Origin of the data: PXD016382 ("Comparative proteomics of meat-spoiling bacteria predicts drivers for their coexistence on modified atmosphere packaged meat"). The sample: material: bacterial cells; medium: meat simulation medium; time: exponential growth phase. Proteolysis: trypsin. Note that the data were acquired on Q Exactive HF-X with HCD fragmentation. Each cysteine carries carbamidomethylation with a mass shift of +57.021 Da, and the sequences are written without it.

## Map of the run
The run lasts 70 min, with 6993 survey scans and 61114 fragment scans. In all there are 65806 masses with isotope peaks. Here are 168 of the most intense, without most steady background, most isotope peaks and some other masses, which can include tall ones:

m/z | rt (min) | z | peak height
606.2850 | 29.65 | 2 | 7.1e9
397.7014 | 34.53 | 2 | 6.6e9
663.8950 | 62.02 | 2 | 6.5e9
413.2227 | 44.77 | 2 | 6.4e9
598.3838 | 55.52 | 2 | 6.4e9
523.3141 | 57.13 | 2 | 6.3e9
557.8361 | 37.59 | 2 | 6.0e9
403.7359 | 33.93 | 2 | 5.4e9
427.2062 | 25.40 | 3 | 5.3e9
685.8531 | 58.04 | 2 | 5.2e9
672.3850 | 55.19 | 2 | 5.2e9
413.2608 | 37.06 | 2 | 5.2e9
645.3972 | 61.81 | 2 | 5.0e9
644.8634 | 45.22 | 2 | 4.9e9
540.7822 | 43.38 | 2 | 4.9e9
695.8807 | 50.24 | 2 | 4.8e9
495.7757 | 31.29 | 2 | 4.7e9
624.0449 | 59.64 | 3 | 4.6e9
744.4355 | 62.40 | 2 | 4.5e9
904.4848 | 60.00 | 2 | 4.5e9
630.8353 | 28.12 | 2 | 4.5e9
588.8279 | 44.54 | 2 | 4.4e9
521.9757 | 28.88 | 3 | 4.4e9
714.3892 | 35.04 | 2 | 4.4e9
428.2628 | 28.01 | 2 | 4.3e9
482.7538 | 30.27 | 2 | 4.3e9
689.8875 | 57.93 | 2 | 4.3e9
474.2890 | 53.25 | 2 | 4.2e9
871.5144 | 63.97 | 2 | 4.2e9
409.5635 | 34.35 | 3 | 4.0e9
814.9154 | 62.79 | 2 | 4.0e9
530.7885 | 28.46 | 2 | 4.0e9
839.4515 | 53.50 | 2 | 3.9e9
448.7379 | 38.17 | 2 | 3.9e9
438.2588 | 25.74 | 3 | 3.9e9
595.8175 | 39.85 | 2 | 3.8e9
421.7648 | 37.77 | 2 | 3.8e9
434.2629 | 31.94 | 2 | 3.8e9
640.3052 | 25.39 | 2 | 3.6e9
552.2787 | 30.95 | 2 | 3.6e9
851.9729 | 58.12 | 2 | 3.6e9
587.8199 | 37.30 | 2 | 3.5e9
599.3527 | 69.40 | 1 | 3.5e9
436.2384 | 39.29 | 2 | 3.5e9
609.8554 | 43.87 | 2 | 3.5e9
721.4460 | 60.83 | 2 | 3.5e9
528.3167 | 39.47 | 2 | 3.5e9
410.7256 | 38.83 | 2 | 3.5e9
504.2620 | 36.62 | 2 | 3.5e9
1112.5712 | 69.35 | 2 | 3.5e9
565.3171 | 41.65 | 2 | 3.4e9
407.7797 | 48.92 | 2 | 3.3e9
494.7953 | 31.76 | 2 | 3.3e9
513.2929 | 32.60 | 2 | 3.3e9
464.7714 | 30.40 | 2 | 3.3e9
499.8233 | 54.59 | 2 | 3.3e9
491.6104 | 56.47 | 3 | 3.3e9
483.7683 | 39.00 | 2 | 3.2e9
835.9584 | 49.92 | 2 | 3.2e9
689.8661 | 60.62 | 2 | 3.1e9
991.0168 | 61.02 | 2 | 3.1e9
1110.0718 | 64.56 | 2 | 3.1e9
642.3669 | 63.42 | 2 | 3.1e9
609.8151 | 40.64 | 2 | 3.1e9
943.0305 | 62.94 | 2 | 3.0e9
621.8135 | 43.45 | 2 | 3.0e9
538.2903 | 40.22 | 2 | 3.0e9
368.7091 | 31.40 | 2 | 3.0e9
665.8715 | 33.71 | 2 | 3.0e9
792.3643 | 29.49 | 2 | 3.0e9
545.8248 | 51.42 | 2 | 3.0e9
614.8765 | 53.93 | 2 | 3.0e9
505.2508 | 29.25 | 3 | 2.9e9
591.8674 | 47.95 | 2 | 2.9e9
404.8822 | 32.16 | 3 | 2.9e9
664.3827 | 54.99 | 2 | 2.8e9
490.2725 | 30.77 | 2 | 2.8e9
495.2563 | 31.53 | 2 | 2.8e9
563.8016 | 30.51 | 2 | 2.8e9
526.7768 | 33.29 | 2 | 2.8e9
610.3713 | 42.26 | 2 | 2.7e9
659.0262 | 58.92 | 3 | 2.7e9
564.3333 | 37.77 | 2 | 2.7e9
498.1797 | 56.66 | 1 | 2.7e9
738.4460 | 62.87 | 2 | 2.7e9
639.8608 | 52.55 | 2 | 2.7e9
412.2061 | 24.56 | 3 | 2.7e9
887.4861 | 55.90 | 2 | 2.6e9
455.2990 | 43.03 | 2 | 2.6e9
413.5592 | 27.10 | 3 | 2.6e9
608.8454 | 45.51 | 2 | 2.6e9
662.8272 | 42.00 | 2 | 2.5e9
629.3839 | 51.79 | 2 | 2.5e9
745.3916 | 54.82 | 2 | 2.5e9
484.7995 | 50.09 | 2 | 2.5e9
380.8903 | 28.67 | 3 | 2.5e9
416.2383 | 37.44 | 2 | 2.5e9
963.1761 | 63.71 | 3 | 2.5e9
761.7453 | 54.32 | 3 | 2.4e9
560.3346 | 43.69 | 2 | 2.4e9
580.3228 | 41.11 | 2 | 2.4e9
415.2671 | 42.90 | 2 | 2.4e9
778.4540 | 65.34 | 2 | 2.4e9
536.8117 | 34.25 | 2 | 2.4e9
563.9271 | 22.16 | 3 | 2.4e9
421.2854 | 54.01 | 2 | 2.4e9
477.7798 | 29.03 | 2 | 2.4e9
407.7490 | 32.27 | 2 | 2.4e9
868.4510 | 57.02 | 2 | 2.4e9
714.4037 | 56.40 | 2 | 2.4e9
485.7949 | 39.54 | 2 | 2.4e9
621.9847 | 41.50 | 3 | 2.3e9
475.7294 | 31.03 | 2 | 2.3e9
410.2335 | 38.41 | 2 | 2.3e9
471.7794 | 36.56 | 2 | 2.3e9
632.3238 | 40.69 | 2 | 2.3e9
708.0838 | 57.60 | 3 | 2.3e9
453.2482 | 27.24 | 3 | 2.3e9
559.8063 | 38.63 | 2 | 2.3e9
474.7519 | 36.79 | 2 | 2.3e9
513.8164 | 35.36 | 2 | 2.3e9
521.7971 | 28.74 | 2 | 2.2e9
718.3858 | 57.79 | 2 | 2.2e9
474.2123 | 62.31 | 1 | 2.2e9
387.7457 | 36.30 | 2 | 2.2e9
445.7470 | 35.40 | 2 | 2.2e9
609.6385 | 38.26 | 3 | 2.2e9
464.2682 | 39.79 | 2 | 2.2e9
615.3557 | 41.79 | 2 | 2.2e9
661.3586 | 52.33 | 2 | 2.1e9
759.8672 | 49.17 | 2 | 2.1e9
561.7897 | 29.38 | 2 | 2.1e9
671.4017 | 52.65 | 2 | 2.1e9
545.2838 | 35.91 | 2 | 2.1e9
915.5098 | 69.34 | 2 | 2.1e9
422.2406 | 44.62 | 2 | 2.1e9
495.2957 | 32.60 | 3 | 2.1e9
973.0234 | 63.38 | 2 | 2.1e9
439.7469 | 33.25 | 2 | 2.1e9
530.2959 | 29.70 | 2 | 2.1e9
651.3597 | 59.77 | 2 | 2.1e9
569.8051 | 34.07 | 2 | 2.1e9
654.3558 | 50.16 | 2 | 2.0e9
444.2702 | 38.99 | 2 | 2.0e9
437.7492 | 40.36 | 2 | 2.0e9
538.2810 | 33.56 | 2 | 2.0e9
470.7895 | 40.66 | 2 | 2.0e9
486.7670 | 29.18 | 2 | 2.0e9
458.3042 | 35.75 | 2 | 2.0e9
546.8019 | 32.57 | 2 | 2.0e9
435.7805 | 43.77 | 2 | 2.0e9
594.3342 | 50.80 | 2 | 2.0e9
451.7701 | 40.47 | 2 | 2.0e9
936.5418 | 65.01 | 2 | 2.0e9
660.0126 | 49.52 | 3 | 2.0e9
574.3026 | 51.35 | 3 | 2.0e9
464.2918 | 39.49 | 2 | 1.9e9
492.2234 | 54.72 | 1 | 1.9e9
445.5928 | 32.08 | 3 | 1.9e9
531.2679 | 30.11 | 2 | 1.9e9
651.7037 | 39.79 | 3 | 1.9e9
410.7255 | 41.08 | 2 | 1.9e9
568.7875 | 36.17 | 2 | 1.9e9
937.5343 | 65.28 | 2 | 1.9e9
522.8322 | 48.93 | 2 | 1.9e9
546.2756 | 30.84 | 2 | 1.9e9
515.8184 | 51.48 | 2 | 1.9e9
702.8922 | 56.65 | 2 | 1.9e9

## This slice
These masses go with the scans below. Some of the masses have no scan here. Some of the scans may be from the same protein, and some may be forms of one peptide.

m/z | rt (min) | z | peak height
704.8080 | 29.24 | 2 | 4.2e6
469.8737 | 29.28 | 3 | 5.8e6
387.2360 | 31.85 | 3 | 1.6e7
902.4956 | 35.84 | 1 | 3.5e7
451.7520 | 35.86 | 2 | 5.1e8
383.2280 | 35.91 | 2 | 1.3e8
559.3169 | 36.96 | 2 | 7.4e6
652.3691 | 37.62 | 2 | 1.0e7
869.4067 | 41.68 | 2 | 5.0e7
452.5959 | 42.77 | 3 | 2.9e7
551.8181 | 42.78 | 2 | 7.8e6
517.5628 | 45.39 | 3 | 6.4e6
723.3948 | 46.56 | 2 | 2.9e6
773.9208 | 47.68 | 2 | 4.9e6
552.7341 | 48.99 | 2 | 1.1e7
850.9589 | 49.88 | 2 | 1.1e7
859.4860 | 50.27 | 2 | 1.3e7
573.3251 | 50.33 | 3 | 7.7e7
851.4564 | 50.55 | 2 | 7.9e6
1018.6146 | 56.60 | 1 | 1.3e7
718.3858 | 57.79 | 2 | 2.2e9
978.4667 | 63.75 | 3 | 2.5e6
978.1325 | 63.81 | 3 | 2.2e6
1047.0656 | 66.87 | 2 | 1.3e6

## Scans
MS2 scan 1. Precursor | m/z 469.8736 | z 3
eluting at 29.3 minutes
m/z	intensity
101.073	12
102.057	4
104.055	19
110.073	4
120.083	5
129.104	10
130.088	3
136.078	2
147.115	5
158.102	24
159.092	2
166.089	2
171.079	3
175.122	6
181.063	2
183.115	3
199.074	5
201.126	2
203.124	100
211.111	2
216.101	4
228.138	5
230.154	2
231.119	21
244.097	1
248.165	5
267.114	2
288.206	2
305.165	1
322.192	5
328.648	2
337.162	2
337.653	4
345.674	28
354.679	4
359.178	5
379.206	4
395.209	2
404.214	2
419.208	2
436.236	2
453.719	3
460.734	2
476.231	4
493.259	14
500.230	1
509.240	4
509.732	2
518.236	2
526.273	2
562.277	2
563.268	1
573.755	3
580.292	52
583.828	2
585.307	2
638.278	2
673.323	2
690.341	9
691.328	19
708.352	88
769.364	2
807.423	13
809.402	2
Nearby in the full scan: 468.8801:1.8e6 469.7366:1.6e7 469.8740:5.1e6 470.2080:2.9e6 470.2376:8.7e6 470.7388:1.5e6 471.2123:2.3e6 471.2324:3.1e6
Peptide matches:
1) NEEEHNEFMTK, probability 90%
From: MarR family transcriptional regulator (CKN69_01275, A0A7Z8D1P9)
Peak labels:
102.057  immonium E
104.055  immonium M
110.073  immonium H
120.083  immonium F
129.104  y1-H2O
130.088  y1-NH3
147.115  y1
216.101  a2
230.154  y2-H2O
244.097  b2
248.165  y2
379.206  y3
453.719  y7^2
509.240  y4-NH3
509.732  y8-NH3^2
518.236  y8^2
526.273  y4
573.755  y9-H2O^2
638.278  y10-H2O^2
769.364  y6
Looks chimeric with: MVQSGNFR (2+), giving y1 175.122, b2 231.119, y2 322.192, b3 359.178, y3 436.236, y4 493.259, y5 580.292, y6 708.352, y7 807.423

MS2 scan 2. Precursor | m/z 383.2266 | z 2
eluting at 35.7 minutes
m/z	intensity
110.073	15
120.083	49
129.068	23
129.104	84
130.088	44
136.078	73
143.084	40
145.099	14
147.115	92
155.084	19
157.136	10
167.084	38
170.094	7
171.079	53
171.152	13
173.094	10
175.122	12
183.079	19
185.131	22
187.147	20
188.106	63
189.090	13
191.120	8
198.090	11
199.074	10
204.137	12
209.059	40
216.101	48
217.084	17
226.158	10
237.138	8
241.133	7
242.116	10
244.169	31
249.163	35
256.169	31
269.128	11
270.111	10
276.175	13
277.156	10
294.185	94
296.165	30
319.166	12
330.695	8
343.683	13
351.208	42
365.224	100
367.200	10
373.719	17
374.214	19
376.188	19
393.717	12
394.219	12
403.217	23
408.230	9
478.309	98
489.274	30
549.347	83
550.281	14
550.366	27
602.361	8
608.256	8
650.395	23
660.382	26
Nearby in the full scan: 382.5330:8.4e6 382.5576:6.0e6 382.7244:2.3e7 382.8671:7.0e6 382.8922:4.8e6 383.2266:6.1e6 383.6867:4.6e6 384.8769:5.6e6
Peptide matches:
1) NTALAFK selected as M+1, probability 99%
From: Large ribosomal subunit protein uL10 (rplJ, A0A2R7ZTL2)
Peak labels:
120.083  immonium F
129.104  y1-H2O
130.088  y1-NH3
145.099  int. TA-CO
147.115  y1
155.084  int. TA-H2O
157.136  int. AL-CO
173.094  int. TA
185.131  int. AL
188.106  a2
198.090  b2-H2O
199.074  b2-NH3
216.101  b2
256.169  int. ALA
269.128  b3-H2O
270.111  b3-NH3
276.175  y2-H2O
277.156  y2-NH3
294.185  y2
365.224  y3
373.719  precursor-H2O^2
374.214  precursor-NH3^2
478.309  y4
549.347  y5
650.395  y6

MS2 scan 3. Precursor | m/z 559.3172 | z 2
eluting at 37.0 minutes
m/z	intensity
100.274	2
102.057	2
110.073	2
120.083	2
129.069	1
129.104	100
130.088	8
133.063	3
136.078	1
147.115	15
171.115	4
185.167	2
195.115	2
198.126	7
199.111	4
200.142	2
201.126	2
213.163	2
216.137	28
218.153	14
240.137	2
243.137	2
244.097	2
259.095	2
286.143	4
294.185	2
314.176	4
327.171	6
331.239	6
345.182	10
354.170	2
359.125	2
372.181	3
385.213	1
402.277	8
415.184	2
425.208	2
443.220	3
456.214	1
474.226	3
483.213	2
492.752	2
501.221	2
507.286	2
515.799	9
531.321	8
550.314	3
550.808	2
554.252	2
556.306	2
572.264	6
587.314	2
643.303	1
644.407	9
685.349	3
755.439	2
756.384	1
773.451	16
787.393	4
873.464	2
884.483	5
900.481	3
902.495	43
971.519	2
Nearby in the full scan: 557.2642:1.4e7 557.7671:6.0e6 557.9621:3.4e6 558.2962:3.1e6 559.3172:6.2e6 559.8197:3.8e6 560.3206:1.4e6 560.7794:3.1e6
Peptide matches:
1) SKEEIEALAK, probability 99%
From: Large ribosomal subunit protein uL10 (rplJ, A0A2R7ZTL2)
Peak labels:
102.057  immonium E
129.104  y1-H2O
130.088  y1-NH3
147.115  y1
198.126  b2-H2O
199.111  b2-NH3
200.142  y2-H2O
201.126  y2-NH3
216.137  b2
218.153  y2
243.137  int. EI
259.095  int. EE
314.176  int. IEA
327.171  b3-H2O
331.239  y3
345.182  b3
354.170  int. EEI-H2O
372.181  int. EEI
385.213  int. EALA
402.277  y4
443.220  int. EIEA
456.214  b4-H2O
474.226  b4
507.286  y9-NH3^2
515.799  y9^2
531.321  y5
550.314  precursor-H2O^2
550.808  precursor-NH3^2
587.314  b5
644.407  y6
755.439  y7-H2O
773.451  y7
787.393  b7
884.483  y8-H2O
900.481  b8
902.495  y8
971.519  b9

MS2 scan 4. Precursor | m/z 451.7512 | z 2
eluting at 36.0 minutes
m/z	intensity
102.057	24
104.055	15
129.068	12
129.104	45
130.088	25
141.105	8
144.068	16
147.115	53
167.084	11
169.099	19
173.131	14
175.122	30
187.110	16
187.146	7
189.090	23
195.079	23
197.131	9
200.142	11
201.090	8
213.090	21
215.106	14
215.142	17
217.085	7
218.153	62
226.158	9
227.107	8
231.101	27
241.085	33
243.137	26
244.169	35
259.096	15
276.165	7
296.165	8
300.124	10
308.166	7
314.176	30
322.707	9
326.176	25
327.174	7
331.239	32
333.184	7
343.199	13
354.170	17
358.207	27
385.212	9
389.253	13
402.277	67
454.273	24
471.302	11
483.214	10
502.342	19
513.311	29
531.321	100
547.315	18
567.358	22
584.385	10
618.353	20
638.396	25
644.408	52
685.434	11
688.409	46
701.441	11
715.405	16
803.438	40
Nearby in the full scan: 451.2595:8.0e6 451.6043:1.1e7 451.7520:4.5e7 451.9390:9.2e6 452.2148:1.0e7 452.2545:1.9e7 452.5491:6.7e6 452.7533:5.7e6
Against scan 3, this peptide measures about 215.13 Da lighter. Shared peaks include that scan's y1, y2, y3, y4, y5 and y6. Shifted by that mass: scan 3's b4 to 259.096 (b2 here).
Peptide matches:
1) EEIEALAK, probability 99%
From: Large ribosomal subunit protein uL10 (rplJ, A0A2R7ZTL2)
Peak labels:
102.057  a1
129.104  y1-H2O
130.088  y1-NH3
147.115  y1
200.142  y2-H2O
218.153  y2
231.101  a2
241.085  b2-H2O
259.096  b2
296.165  int. IEA-H2O
314.176  int. IEA
322.707  y6^2
331.239  y3
354.170  b3-H2O
385.212  int. EALA
402.277  y4
483.214  b4-H2O
513.311  y5-H2O
531.321  y5
644.408  y6

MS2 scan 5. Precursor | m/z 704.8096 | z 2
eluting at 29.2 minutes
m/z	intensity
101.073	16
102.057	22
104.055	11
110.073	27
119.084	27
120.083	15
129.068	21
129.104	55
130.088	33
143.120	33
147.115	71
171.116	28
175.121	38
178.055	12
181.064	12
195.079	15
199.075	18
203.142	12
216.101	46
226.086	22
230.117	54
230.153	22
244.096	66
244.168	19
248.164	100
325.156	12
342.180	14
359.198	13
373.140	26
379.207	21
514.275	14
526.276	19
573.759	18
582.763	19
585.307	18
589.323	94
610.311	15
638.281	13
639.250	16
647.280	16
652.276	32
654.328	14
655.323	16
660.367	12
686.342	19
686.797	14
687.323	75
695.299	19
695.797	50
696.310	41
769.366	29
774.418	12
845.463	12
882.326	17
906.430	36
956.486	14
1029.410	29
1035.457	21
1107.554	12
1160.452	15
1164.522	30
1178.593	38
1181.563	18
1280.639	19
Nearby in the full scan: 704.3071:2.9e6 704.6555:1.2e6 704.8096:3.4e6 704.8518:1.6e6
Peptide matches:
1) NEEEHNEFMTK selected as M+1, probability 99%
From: MarR family transcriptional regulator (CKN69_01275, A0A7Z8D1P9)
Peak labels:
102.057  immonium E
104.055  immonium M
110.073  immonium H
120.083  immonium F
129.104  y1-H2O
130.088  y1-NH3
147.115  y1
216.101  a2
226.086  b2-H2O
230.153  y2-H2O
244.096  b2
248.164  y2
373.140  b3
379.207  y3
526.276  y4
573.759  y9-H2O^2
582.763  y9^2
638.281  y10-H2O^2
639.250  b5
647.280  y10^2
655.323  y5
695.299  precursor-H2O^2
695.797  precursor-NH3^2
769.366  y6
882.326  b7
906.430  y7
1029.410  b8
1035.457  y8
1160.452  b9
1164.522  y9

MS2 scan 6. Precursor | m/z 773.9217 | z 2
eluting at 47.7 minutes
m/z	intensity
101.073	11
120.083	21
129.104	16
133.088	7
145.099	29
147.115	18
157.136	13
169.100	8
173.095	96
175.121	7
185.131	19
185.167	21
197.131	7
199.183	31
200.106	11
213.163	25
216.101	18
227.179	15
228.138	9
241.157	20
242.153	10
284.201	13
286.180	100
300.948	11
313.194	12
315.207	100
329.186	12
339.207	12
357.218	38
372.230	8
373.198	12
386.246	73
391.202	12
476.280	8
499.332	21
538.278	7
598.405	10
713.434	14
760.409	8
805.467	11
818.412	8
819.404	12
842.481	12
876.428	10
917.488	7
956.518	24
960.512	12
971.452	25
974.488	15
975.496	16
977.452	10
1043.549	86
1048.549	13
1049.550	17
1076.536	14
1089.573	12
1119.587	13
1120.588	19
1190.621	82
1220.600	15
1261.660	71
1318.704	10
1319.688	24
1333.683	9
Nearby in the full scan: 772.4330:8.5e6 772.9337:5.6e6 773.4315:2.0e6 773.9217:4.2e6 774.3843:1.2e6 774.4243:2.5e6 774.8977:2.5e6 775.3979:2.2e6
Peptide matches:
1) TAIAFSNEDVIAPAK, probability 99%
From: Large ribosomal subunit protein uL10 (rplJ, A0A2R7ZTL2)
Peak labels:
120.083  immonium F
129.104  y1-H2O
145.099  a2
147.115  y1
157.136  int. AI-CO
169.100  int. AP
173.095  b2
185.131  int. AI
185.167  int. VI-CO
213.163  int. VI
284.201  int. VIA
286.180  b3
315.207  y3
339.207  b4-H2O
357.218  b4
386.246  y4
499.332  y5
598.405  y6
713.434  y7
842.481  y8
956.518  y9
1043.549  y10
1190.621  y11
1261.660  y12

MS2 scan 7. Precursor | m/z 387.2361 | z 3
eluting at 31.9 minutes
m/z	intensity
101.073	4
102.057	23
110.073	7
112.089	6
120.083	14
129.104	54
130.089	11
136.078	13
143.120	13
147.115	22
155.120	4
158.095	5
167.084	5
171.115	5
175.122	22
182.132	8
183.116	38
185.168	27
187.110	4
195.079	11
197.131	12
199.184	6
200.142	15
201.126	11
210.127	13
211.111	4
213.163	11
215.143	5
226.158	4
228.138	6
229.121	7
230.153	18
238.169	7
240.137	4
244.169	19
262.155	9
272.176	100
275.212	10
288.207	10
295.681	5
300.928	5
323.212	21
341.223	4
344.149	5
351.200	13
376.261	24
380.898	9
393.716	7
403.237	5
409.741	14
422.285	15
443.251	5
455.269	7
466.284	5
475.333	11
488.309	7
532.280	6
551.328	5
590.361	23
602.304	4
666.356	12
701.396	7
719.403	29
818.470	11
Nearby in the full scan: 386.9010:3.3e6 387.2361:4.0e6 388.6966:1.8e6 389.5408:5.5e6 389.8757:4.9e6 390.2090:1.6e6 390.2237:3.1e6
Peptide matches:
1) QVIVEDVTKK selected as M+1, probability 99%
From: Large ribosomal subunit protein uL10 (rplJ, A0A2R7ZTL2)
Peak labels:
101.073  a1
102.057  immonium E
129.104  y1-H2O
130.089  y1-NH3
147.115  y1
200.142  a2
210.127  b2-H2O
211.111  b2-NH3
228.138  b2
238.169  y4^2
275.212  y2
295.681  y5^2
323.212  b3-H2O
341.223  b3
344.149  int. VED
351.200  y6-H2O^2
376.261  y3
380.898  precursor-H2O^3
409.741  y7^2
422.285  b4-H2O
466.284  y8^2
475.333  y4
551.328  b5-H2O
590.361  y5
666.356  b6-H2O
701.396  y6-H2O
719.403  y6
818.470  y7

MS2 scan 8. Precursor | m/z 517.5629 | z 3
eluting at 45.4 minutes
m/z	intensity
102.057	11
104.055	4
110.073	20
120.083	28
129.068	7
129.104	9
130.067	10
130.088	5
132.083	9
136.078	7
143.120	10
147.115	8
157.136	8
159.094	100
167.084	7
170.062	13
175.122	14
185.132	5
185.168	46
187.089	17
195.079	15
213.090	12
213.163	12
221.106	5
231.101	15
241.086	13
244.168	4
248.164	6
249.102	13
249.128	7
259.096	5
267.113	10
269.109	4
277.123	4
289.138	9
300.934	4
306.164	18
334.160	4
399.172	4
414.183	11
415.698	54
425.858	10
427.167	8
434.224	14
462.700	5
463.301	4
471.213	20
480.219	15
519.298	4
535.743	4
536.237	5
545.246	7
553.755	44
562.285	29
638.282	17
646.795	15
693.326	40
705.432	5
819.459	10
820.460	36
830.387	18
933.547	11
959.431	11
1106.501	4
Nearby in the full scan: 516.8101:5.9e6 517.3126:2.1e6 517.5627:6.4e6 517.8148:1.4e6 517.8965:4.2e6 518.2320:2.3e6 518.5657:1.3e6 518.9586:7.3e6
Peptide matches:
1) EEWFEHMQQMR, probability 99%
From: MarR family transcriptional regulator (CKN69_01275, A0A7Z8D1P9)
Peak labels:
102.057  a1
104.055  immonium M
110.073  immonium H
120.083  immonium F
159.094  immonium W
175.122  y1
231.101  a2
241.086  b2-H2O
249.102  int. EH-H2O
249.128  int. FE-CO
259.096  b2
267.113  int. EH
269.109  int. HM
277.123  int. FE
289.138  y2-NH3
306.164  y2
334.160  int. WF
414.183  int. FEH
415.698  y6^2
427.167  b3-H2O
434.224  y3
471.213  y7-H2O^2
480.219  y7^2
545.246  y8-NH3^2
553.755  y8^2
562.285  y4
638.282  y9-NH3^2
646.795  y9^2
693.326  y5
830.387  y6
959.431  y7
1106.501  y8

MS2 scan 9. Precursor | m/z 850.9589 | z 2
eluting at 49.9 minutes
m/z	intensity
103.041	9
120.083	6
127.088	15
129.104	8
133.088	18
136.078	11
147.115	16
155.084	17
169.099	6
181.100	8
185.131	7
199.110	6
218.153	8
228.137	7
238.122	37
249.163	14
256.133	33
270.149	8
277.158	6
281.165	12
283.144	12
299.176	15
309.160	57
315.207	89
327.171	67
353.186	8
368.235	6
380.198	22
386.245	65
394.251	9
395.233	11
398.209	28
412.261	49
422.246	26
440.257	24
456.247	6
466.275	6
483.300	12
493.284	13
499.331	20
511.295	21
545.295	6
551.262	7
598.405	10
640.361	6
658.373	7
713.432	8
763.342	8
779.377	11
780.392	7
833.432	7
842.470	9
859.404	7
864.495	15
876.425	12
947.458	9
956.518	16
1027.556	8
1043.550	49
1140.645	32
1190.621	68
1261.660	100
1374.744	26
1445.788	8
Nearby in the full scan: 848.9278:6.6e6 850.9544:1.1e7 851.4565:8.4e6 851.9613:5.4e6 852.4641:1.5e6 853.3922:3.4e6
Compared with scan 6, this peptide measures about 154.07 Da heavier. Recurring here: scan 6's y5, y6, y7, y8, y9, y10, y11 and y12. Moved by the same mass: scan 6's b2 to 327.171 (b4 here), b3 to 440.257 (b5 here), b4 to 511.295 (b6 here).
Peptide matches:
1) GPTAIAFSNEDVIAPAK, probability 99%
From: Large ribosomal subunit protein uL10 (rplJ, A0A2R7ZTL2)
Peak labels:
120.083  immonium F
127.088  a2
129.104  y1-H2O
147.115  y1
155.084  b2
169.099  int. AP
181.100  int. PT-H2O
185.131  int. AI
199.110  int. PT
218.153  y2
228.137  a3
238.122  b3-H2O
256.133  b3
270.149  int. PTA
299.176  a4
309.160  b4-H2O
315.207  y3
327.171  b4
368.235  y4-H2O
386.245  y4
412.261  a5
422.246  b5-H2O
440.257  b5
483.300  a6
493.284  b6-H2O
499.331  y5
511.295  b6
598.405  y6
713.432  y7
842.470  y8
956.518  y9
1043.550  y10
1190.621  y11
1261.660  y12
1374.744  y13
1445.788  y14

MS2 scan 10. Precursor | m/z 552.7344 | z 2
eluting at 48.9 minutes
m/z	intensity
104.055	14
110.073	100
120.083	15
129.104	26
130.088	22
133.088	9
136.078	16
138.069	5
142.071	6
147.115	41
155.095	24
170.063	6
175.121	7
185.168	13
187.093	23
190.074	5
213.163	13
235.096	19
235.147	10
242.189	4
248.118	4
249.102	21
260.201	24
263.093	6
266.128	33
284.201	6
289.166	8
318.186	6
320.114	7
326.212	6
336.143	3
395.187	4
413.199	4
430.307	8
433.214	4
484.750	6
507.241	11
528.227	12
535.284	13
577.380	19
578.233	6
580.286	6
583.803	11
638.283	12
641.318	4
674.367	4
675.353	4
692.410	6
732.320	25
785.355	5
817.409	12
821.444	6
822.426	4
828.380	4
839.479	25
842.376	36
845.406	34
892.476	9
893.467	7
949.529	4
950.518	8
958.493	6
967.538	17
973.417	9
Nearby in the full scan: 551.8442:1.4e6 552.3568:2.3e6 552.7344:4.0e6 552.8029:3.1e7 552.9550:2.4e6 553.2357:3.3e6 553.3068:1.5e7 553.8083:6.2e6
Peptide matches:
1) MMGFMSMNR, probability 99%
From: MarR family transcriptional regulator (CKN69_01275, A0A7Z8D1P9)
Peak labels:
104.055  immonium M
120.083  immonium F
175.121  y1
235.096  a2
263.093  b2
289.166  y2
320.114  b3
507.241  y4
638.283  y5
785.355  y6
842.376  y7
973.417  y8
Looks chimeric with: HQFDFGLIK (2+), giving y1 147.115, y2 260.201, b2 266.128, b3 413.199, y4 430.307, b4 528.227, y5 577.380, y6 692.410, b6 732.320, y7 839.479, b7 845.406, b8 958.493, y8 967.538

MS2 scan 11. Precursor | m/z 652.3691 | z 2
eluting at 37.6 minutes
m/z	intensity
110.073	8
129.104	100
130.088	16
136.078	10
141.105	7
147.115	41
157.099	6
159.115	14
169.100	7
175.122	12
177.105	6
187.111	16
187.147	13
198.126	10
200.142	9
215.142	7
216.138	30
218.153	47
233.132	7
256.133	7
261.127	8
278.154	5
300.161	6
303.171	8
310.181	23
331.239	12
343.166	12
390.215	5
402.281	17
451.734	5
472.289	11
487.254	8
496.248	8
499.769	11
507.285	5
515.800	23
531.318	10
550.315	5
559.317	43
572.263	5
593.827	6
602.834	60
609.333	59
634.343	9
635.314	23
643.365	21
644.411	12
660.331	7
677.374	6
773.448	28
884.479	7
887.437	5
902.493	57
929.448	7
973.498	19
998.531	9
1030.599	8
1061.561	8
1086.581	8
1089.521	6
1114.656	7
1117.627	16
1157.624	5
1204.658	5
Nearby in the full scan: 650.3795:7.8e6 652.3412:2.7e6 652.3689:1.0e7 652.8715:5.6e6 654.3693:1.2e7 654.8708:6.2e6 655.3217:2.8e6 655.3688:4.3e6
Compared with scan 3, this peptide measures about 186.10 Da heavier. Recurring here: that scan's y2, y3, y4, y5, y6, y7, y8 and y9^2. Shifted by that mass: that scan's b4 to 660.331 (b6 here), b7 to 973.498 (b9 here), b8 to 1086.581 (b10 here), b9 to 1157.624 (b11 here).
Peptide matches:
1) VSSKEEIEALAK, probability 99%
From: Large ribosomal subunit protein uL10 (rplJ, A0A2R7ZTL2)
Peak labels:
129.104  y1-H2O
130.088  y1-NH3
147.115  y1
159.115  a2
169.100  b2-H2O
187.111  b2
198.126  int. SK-H2O
200.142  y2-H2O
216.138  int. SK
218.153  y2
256.133  b3-H2O
303.171  int. SSK
331.239  y3
402.281  y4
451.734  b8^2
487.254  b9^2
507.285  y9-NH3^2
515.800  y9^2
531.318  y5
550.315  y10-H2O^2
559.317  y10^2
593.827  y11-H2O^2
602.834  y11^2
643.365  precursor-H2O^2
644.411  y6
660.331  b6
773.448  y7
884.479  y8-H2O
902.493  y8
973.498  b9
1030.599  y9
1086.581  b10
1117.627  y10
1157.624  b11
1204.658  y11

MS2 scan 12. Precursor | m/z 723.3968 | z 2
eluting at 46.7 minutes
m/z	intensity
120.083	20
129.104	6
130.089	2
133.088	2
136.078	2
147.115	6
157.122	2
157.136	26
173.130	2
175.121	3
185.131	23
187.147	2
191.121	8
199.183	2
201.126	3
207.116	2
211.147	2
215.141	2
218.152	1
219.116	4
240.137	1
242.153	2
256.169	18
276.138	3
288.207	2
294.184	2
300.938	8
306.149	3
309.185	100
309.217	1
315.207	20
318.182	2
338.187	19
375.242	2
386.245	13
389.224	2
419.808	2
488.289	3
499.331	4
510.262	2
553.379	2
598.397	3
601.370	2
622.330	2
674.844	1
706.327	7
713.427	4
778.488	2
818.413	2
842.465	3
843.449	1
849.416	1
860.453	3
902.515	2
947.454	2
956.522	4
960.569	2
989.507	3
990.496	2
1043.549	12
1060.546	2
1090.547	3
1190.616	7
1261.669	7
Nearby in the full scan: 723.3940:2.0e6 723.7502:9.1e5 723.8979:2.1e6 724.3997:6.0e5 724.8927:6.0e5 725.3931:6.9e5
Compared with scan 6, the neutral mass is about 101.05 Da lighter. Recurring here: scan 6's y5, y6, y7, y8, y9, y10, y11 and y12. Shifted by that mass: scan 6's b3 to 185.131 (b2 here), b4 to 256.169 (b3 here).
Peptide matches:
1) AIAFSNEDVIAPAK, probability 99%
From: Large ribosomal subunit protein uL10 (rplJ, A0A2R7ZTL2)
Peak labels:
120.083  immonium F
129.104  y1-H2O
130.089  y1-NH3
147.115  y1
157.136  a2
185.131  b2
191.121  int. AF-CO
201.126  y2-NH3
218.152  y2
219.116  int. AF
240.137  int. APA
256.169  b3
306.149  int. AFS
315.207  y3
386.245  y4
499.331  y5
598.397  y6
622.330  y12-H2O^2
713.427  y7
842.465  y8
947.454  b9
956.522  y9
1043.549  y10
1060.546  b10
1190.616  y11
1261.669  y12

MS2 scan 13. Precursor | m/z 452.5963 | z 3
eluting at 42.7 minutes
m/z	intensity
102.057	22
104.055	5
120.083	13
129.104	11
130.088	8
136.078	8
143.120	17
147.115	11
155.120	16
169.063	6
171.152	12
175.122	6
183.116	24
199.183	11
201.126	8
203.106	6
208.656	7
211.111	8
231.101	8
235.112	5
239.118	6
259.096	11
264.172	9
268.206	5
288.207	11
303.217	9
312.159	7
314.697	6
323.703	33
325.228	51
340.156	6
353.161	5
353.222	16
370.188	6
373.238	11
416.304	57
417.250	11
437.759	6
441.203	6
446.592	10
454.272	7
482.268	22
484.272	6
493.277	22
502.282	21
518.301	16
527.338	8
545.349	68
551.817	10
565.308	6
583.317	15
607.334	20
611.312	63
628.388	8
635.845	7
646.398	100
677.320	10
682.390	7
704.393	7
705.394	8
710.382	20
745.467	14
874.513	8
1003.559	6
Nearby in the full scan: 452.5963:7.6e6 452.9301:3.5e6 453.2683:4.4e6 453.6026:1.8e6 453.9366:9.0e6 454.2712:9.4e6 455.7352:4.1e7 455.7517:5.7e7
Peptide matches:
1) GLT(-h2o)VEEVTELRK, probability 85%
From: Large ribosomal subunit protein uL10 (rplJ, A0A2R7ZTL2)
Peak labels:
102.057  immonium E
129.104  y1-H2O
130.088  y1-NH3
143.120  a2
147.115  y1
155.120  int. T(-h2o)V-CO
183.116  int. T(-h2o)V
201.126  int. VT
203.106  int. TE-CO
208.656  y3^2
231.101  int. TE
259.096  int. EE
264.172  y4-H2O^2
303.217  y2
312.159  int. T(-h2o)VE
314.697  y5-H2O^2
323.703  y5^2
325.228  a4
353.222  b4
373.238  y6^2
416.304  y3
437.759  y7^2
441.203  int. T(-h2o)VEE
446.592  precursor-H2O^3
454.272  a5
482.268  b5
493.277  y8-H2O^2
502.282  y8^2
527.338  y4-H2O
545.349  y4
551.817  y9^2
583.317  a6
611.312  b6
628.388  y5-H2O
646.398  y5
682.390  a7
710.382  b7
745.467  y6
874.513  y7
1003.559  y8

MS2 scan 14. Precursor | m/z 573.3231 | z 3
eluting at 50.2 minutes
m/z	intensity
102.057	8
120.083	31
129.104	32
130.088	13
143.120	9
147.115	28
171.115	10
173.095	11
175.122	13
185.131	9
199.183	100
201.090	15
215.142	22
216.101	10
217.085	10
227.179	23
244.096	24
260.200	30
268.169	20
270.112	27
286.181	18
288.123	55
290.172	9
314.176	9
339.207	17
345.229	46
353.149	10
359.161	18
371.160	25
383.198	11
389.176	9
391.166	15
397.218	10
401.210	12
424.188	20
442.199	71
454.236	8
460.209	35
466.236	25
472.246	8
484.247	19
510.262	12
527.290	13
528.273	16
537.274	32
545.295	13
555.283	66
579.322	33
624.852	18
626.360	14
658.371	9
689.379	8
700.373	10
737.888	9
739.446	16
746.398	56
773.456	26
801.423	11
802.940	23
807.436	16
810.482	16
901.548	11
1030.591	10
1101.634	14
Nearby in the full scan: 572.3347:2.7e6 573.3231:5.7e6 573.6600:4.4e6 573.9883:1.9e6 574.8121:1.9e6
Peptide matches:
1) IINEFAEKAEALEIK, probability 99%
From: Large ribosomal subunit protein uL10 (rplJ, A0A2R7ZTL2)
Peak labels:
102.057  immonium E
120.083  immonium F
129.104  y1-H2O
130.088  y1-NH3
147.115  y1
199.183  a2
227.179  b2
260.200  y2
314.176  int. EAL
391.166  int. NEF
624.852  y11^2
689.379  y12^2
737.888  y13-NH3^2
746.398  y13^2
773.456  y7
802.940  y14^2
901.548  y8
1030.591  y9
1101.634  y10

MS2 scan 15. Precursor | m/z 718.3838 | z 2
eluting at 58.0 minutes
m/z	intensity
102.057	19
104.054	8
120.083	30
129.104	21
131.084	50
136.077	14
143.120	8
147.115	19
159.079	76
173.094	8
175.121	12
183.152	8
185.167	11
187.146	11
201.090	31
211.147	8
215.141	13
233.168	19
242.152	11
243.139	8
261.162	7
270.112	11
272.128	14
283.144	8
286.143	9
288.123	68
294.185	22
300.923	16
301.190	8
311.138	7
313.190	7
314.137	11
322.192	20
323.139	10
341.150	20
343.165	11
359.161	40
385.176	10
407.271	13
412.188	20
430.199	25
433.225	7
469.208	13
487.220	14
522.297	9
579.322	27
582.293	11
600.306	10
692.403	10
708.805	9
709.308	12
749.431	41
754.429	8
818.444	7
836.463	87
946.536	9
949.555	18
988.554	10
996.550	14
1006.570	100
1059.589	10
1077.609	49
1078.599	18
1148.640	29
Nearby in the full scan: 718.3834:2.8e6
Peptide matches:
1) SAEAAGLSGLGDIFK, probability 99%
From: Large ribosomal subunit protein uL10 (rplJ, A0A2R7ZTL2)
Peak labels:
102.057  immonium E
120.083  immonium F
129.104  y1-H2O
131.084  a2
147.115  y1
159.079  b2
173.094  int. AE-CO
201.090  int. AE
233.168  int. IF-CO
242.152  int. AGL
261.162  int. IF
270.112  b3-H2O
272.128  int. AEA
286.143  int. LGD
288.123  b3
294.185  y2
313.190  int. AAGL
341.150  b4-H2O
343.165  int. AEAA
359.161  b4
407.271  y3
412.188  b5-H2O
430.199  b5
469.208  b6-H2O
487.220  b6
522.297  y4
579.322  y5
582.293  b7-H2O
600.306  b7
692.403  y6
749.431  y7
836.463  y8
949.555  y9
988.554  y10-H2O
1006.570  y10
1059.589  y11-H2O
1077.609  y11
1148.640  y12

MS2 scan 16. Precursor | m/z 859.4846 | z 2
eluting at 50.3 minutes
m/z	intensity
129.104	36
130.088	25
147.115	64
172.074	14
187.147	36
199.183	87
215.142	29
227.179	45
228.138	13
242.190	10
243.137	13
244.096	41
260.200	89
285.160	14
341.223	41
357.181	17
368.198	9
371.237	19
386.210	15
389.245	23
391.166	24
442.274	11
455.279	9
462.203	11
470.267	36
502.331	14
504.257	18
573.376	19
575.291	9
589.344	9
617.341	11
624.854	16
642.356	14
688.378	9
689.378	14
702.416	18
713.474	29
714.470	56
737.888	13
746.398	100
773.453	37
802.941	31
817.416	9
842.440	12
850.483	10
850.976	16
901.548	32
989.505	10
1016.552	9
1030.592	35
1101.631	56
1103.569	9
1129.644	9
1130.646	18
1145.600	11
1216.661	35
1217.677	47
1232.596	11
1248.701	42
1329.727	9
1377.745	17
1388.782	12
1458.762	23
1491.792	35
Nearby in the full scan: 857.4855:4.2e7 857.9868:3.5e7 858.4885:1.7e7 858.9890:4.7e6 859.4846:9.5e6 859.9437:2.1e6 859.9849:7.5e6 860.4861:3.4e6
The same neutral mass as scan 14, in a different charge state and at about the same time. Recurring here: that scan's y7, y8, y9, y10, y11^2, y12^2, y13^2 and y14^2.
Peptide matches:
1) IINEFAEKAEALEIK, probability 99%
From: Large ribosomal subunit protein uL10 (rplJ, A0A2R7ZTL2)
Peak labels:
129.104  y1-H2O
130.088  y1-NH3
147.115  y1
199.183  a2
215.142  int. LE-CO
227.179  b2
228.138  int. IN
242.190  y2-H2O
243.137  int. LE
244.096  int. NE
260.200  y2
341.223  b3
357.181  int. INE
371.237  y3-H2O
389.245  y3
391.166  int. NEF
442.274  y8-H2O^2
462.203  int. NEFA
470.267  b4
502.331  y4
589.344  a5
617.341  b5
624.854  y11^2
688.378  b6
689.378  y12^2
702.416  y6
737.888  y13-NH3^2
746.398  y13^2
773.453  y7
802.941  y14^2
817.416  b7
850.483  precursor-H2O^2
850.976  precursor-NH3^2
901.548  y8
1016.552  b9
1030.592  y9
1101.631  y10
1145.600  b10
1248.701  y11
1329.727  b12
1377.745  y12
1458.762  b13
1491.792  y13

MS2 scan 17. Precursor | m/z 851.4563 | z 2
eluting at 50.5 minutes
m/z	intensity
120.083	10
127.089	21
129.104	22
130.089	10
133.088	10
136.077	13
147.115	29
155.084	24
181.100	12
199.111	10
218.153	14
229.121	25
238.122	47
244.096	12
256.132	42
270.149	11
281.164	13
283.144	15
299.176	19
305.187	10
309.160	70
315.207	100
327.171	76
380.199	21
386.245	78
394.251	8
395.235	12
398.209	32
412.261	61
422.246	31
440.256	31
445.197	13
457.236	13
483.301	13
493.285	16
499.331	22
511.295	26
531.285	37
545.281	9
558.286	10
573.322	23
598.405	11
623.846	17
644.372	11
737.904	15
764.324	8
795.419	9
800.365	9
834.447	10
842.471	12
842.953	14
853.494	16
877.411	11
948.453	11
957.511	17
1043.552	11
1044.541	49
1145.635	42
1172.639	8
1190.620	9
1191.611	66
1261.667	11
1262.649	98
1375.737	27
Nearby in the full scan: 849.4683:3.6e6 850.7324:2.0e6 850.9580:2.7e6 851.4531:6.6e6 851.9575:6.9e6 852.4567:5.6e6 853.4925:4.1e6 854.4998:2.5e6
Compared with scan 9, this peptide measures about 0.99 Da heavier. The peaks in common include scan 9's b6, y1, y2, y3, y4, y5, y6 and y8. Moved by the same mass: that scan's y9 to 957.511, y10 to 1044.541, y11 to 1191.611, y12 to 1262.649, y13 to 1375.737.
Peptide matches:
1) GPTAIAFSN(deam)EDVIAPAK, probability 99%
From: Large ribosomal subunit protein uL10 (rplJ, A0A2R7ZTL2)
Peak labels:
120.083  immonium F
127.089  a2
129.104  y1-H2O
130.089  y1-NH3
147.115  y1
155.084  b2
181.100  int. PT-H2O
199.111  int. PT
218.153  y2
238.122  b3-H2O
256.132  b3
270.149  int. PTA
299.176  a4
309.160  b4-H2O
315.207  y3
327.171  b4
386.245  y4
412.261  a5
422.246  b5-H2O
440.256  b5
457.236  int. EDVI
483.301  a6
493.285  b6-H2O
499.331  y5
511.295  b6
598.405  y6
842.471  y8
957.511  y9
1044.541  y10
1191.611  y11
1262.649  y12
1375.737  y13

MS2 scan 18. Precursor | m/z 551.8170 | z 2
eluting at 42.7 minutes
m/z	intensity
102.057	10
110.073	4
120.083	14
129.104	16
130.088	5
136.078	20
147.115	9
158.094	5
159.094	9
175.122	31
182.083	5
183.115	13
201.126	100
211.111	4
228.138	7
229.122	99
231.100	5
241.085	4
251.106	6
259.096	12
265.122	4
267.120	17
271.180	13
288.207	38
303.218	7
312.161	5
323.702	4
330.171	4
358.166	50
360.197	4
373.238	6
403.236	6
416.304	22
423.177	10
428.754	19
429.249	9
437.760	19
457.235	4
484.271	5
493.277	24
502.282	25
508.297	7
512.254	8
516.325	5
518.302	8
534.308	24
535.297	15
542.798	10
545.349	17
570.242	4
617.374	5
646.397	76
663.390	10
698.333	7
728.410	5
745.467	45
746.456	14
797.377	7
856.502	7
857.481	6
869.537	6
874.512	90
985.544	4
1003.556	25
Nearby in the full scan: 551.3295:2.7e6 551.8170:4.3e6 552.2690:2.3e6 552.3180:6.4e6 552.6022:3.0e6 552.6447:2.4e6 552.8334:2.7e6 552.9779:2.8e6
Against scan 13, this peptide measures about 253.15 Da lighter. The two peak together, so the shorter may have broken off the longer in the ion source. Recurring here: scan 13's y5, y5^2, y6, y6^2, y7, y7^2, y8 and y8^2. Shifted by that mass: that scan's b5 to 229.122 (b2 here), b6 to 358.166 (b3 here), b7 to 457.235 (b4 here).
Peptide matches:
1) VEEVTELRK, probability 99%
From: Large ribosomal subunit protein uL10 (rplJ, A0A2R7ZTL2)
Peak labels:
102.057  immonium E
129.104  y1-H2O
130.088  y1-NH3
147.115  y1
201.126  a2
211.111  b2-H2O
229.122  b2
231.100  int. TE
241.085  int. EE-H2O
259.096  int. EE
303.218  y2
323.702  y5^2
330.171  a3
358.166  b3
373.238  y6^2
416.304  y3
428.754  y7-H2O^2
429.249  y7-NH3^2
437.760  y7^2
457.235  b4
493.277  y8-H2O^2
502.282  y8^2
545.349  y4
646.397  y5
745.467  y6
856.502  y7-H2O
857.481  y7-NH3
874.512  y7
985.544  y8-H2O
1003.556  y8

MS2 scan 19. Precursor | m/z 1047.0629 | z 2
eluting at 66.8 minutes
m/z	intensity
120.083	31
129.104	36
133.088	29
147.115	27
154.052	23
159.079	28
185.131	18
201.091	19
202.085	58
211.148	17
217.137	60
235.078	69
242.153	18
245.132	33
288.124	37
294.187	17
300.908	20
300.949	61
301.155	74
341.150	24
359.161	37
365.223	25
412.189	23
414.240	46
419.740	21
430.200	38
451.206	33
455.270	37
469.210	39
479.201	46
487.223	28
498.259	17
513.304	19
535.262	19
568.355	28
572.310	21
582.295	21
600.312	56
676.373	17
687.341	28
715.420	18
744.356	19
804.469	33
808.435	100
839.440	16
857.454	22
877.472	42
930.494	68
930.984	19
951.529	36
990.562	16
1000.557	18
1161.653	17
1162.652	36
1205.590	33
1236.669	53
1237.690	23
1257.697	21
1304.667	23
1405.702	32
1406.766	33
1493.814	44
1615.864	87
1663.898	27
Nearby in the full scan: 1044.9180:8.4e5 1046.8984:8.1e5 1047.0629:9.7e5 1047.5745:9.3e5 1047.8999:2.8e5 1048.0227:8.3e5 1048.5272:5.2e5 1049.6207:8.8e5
Relative to scan 15, this peptide measures about 657.36 Da heavier. Recurring here: that scan's b2, b3, b4, b5, b6 and b7. Shifted by that mass: that scan's y1 to 804.469 (y8 here), y2 to 951.529 (y9 here), y5 to 1236.669 (y12 here), y7 to 1406.766 (y14 here), y8 to 1493.814 (y15 here).
Peptide matches:
1) SAEAAGLSGLGDIFKGPTAIAF, probability 99%
From: Large ribosomal subunit protein uL10 (rplJ, A0A2R7ZTL2)
Peak labels:
120.083  immonium F
159.079  b2
242.153  int. AGL
288.124  b3
341.150  b4-H2O
359.161  b4
412.189  b5-H2O
430.200  b5
469.210  b6-H2O
487.223  b6
572.310  a7
582.295  b7-H2O
600.312  b7
676.373  y7
687.341  b8
744.356  b9
804.469  y8
839.440  b10-H2O
857.454  b10
951.529  y9
1161.653  y11-H2O
1236.669  y12
1406.766  y14
1493.814  y15
1663.898  y17

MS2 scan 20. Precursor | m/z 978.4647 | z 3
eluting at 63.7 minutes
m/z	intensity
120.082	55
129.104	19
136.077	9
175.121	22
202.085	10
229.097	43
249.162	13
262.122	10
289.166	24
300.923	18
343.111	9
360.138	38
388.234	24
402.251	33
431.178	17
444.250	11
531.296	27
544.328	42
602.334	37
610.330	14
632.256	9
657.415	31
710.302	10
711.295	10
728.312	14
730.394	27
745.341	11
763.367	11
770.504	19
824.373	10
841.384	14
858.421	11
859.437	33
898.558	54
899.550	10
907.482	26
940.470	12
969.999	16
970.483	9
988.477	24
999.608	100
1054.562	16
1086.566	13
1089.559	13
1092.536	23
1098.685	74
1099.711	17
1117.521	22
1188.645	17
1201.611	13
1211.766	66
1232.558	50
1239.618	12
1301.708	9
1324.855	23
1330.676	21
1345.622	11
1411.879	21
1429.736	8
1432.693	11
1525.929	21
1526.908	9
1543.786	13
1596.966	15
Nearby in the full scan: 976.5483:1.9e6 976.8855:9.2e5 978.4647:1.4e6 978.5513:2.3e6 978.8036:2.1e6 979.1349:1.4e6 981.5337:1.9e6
Peptide matches:
1) SDKIGDFSEIFFN(deam)SLDEEEQAELNR, probability 65%
2) SDKIGDFSEIFFNSLDEEEQAELNR selected as M+1, probability 25%
The extra dalton could be deamidation or an isotope peak.
From: MarR family transcriptional regulator (CKN69_01275, A0A7Z8D1P9)
Peak labels (top candidate):
120.082  immonium F
175.121  y1
289.166  y2
402.251  y3
444.250  b4
531.296  y4
602.334  y5
730.394  y6
763.367  b7
859.437  y7
988.477  y8
1092.536  b10
1117.521  y9
1232.558  y10
1239.618  b11

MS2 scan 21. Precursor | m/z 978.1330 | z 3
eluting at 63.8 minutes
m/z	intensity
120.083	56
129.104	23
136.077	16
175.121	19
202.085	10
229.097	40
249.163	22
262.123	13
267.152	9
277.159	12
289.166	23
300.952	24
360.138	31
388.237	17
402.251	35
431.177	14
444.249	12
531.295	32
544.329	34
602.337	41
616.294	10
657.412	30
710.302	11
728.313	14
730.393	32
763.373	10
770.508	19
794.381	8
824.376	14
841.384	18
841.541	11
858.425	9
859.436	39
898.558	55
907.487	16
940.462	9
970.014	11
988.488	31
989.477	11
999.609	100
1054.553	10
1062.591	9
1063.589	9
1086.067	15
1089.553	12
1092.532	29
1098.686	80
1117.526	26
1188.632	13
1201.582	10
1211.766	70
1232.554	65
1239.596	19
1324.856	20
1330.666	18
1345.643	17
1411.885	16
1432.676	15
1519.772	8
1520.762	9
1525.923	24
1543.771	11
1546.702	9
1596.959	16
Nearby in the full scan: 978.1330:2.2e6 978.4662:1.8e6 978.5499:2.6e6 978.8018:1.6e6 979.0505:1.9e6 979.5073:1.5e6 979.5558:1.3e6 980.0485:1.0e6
Peptide matches:
1) SDKIGDFSEIFFNSLDEEEQAELNR, probability 99%
From: MarR family transcriptional regulator (CKN69_01275, A0A7Z8D1P9)
Peak labels:
120.083  immonium F
175.121  y1
289.166  y2
402.251  y3
444.249  b4
531.295  y4
602.337  y5
616.294  b6
730.393  y6
763.373  b7
794.381  b14^2
859.436  y7
988.488  y8
1092.532  b10
1117.526  y9
1232.554  y10
1239.596  b11
1345.643  y11
1432.676  y12
1546.702  y13
Looks chimeric with: NNMANSLLVTGAILGVNVR (2+), giving b2 229.097, b3 360.138, y3 388.237, b4 431.177, y5 544.329, y6 657.412, y8 841.541, b8 858.425, y9 898.558, y10 999.609, y12 1211.766, y13 1324.856, y14 1411.885, y15 1525.923, y16 1596.959

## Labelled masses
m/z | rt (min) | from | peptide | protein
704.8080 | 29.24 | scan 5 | NEEEHNEFMTK selected as M+1 | MarR family transcriptional regulator (A0A7Z8D1P9)
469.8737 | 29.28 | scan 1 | NEEEHNEFMTK | MarR family transcriptional regulator (A0A7Z8D1P9)
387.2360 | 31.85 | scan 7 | QVIVEDVTKK selected as M+1 | rplJ
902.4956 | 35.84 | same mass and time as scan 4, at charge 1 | EEIEALAK | rplJ
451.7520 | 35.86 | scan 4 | EEIEALAK | rplJ
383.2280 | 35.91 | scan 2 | NTALAFK selected as M+1 | rplJ
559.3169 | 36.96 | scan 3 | SKEEIEALAK | rplJ
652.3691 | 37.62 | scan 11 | VSSKEEIEALAK | rplJ
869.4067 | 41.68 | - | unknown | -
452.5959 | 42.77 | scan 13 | GLT(-h2o)VEEVTELRK | rplJ
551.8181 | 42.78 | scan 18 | VEEVTELRK | rplJ
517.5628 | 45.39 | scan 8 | EEWFEHMQQMR | MarR family transcriptional regulator (A0A7Z8D1P9)
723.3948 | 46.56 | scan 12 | AIAFSNEDVIAPAK | rplJ
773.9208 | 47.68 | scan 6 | TAIAFSNEDVIAPAK | rplJ
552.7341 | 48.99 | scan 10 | MMGFMSMNR | MarR family transcriptional regulator (A0A7Z8D1P9)
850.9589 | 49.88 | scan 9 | GPTAIAFSNEDVIAPAK | rplJ
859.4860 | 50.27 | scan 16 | IINEFAEKAEALEIK | rplJ
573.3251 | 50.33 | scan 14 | IINEFAEKAEALEIK | rplJ
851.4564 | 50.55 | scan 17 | GPTAIAFSN(deam)EDVIAPAK | rplJ
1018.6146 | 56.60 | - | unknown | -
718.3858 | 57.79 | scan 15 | SAEAAGLSGLGDIFK | rplJ
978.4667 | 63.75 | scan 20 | SDKIGDFSEIFFN(deam)SLDEEEQAELNR (uncertain) | MarR family transcriptional regulator (A0A7Z8D1P9)
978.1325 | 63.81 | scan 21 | SDKIGDFSEIFFNSLDEEEQAELNR | MarR family transcriptional regulator (A0A7Z8D1P9)
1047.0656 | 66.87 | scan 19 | SAEAAGLSGLGDIFKGPTAIAF | rplJ

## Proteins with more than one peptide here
- Scans 1, 5, 8, 10, 20 and 21: 4 peptides of MarR family transcriptional regulator (CKN69_01275, A0A7Z8D1P9). These scans cover residues 22-30, 109-133, 147-157 and 199-209 of its 216 residues.
- Scans 2, 3, 4, 6, 7, 9, 11, 12, 13, 14, 15, 16, 17, 18 and 19: 13 peptides of Large ribosomal subunit protein uL10 (rplJ, A0A2R7ZTL2). These scans cover residues 10-19, 33-44, 64-110, 118-129 and 150-156 of its 166 residues.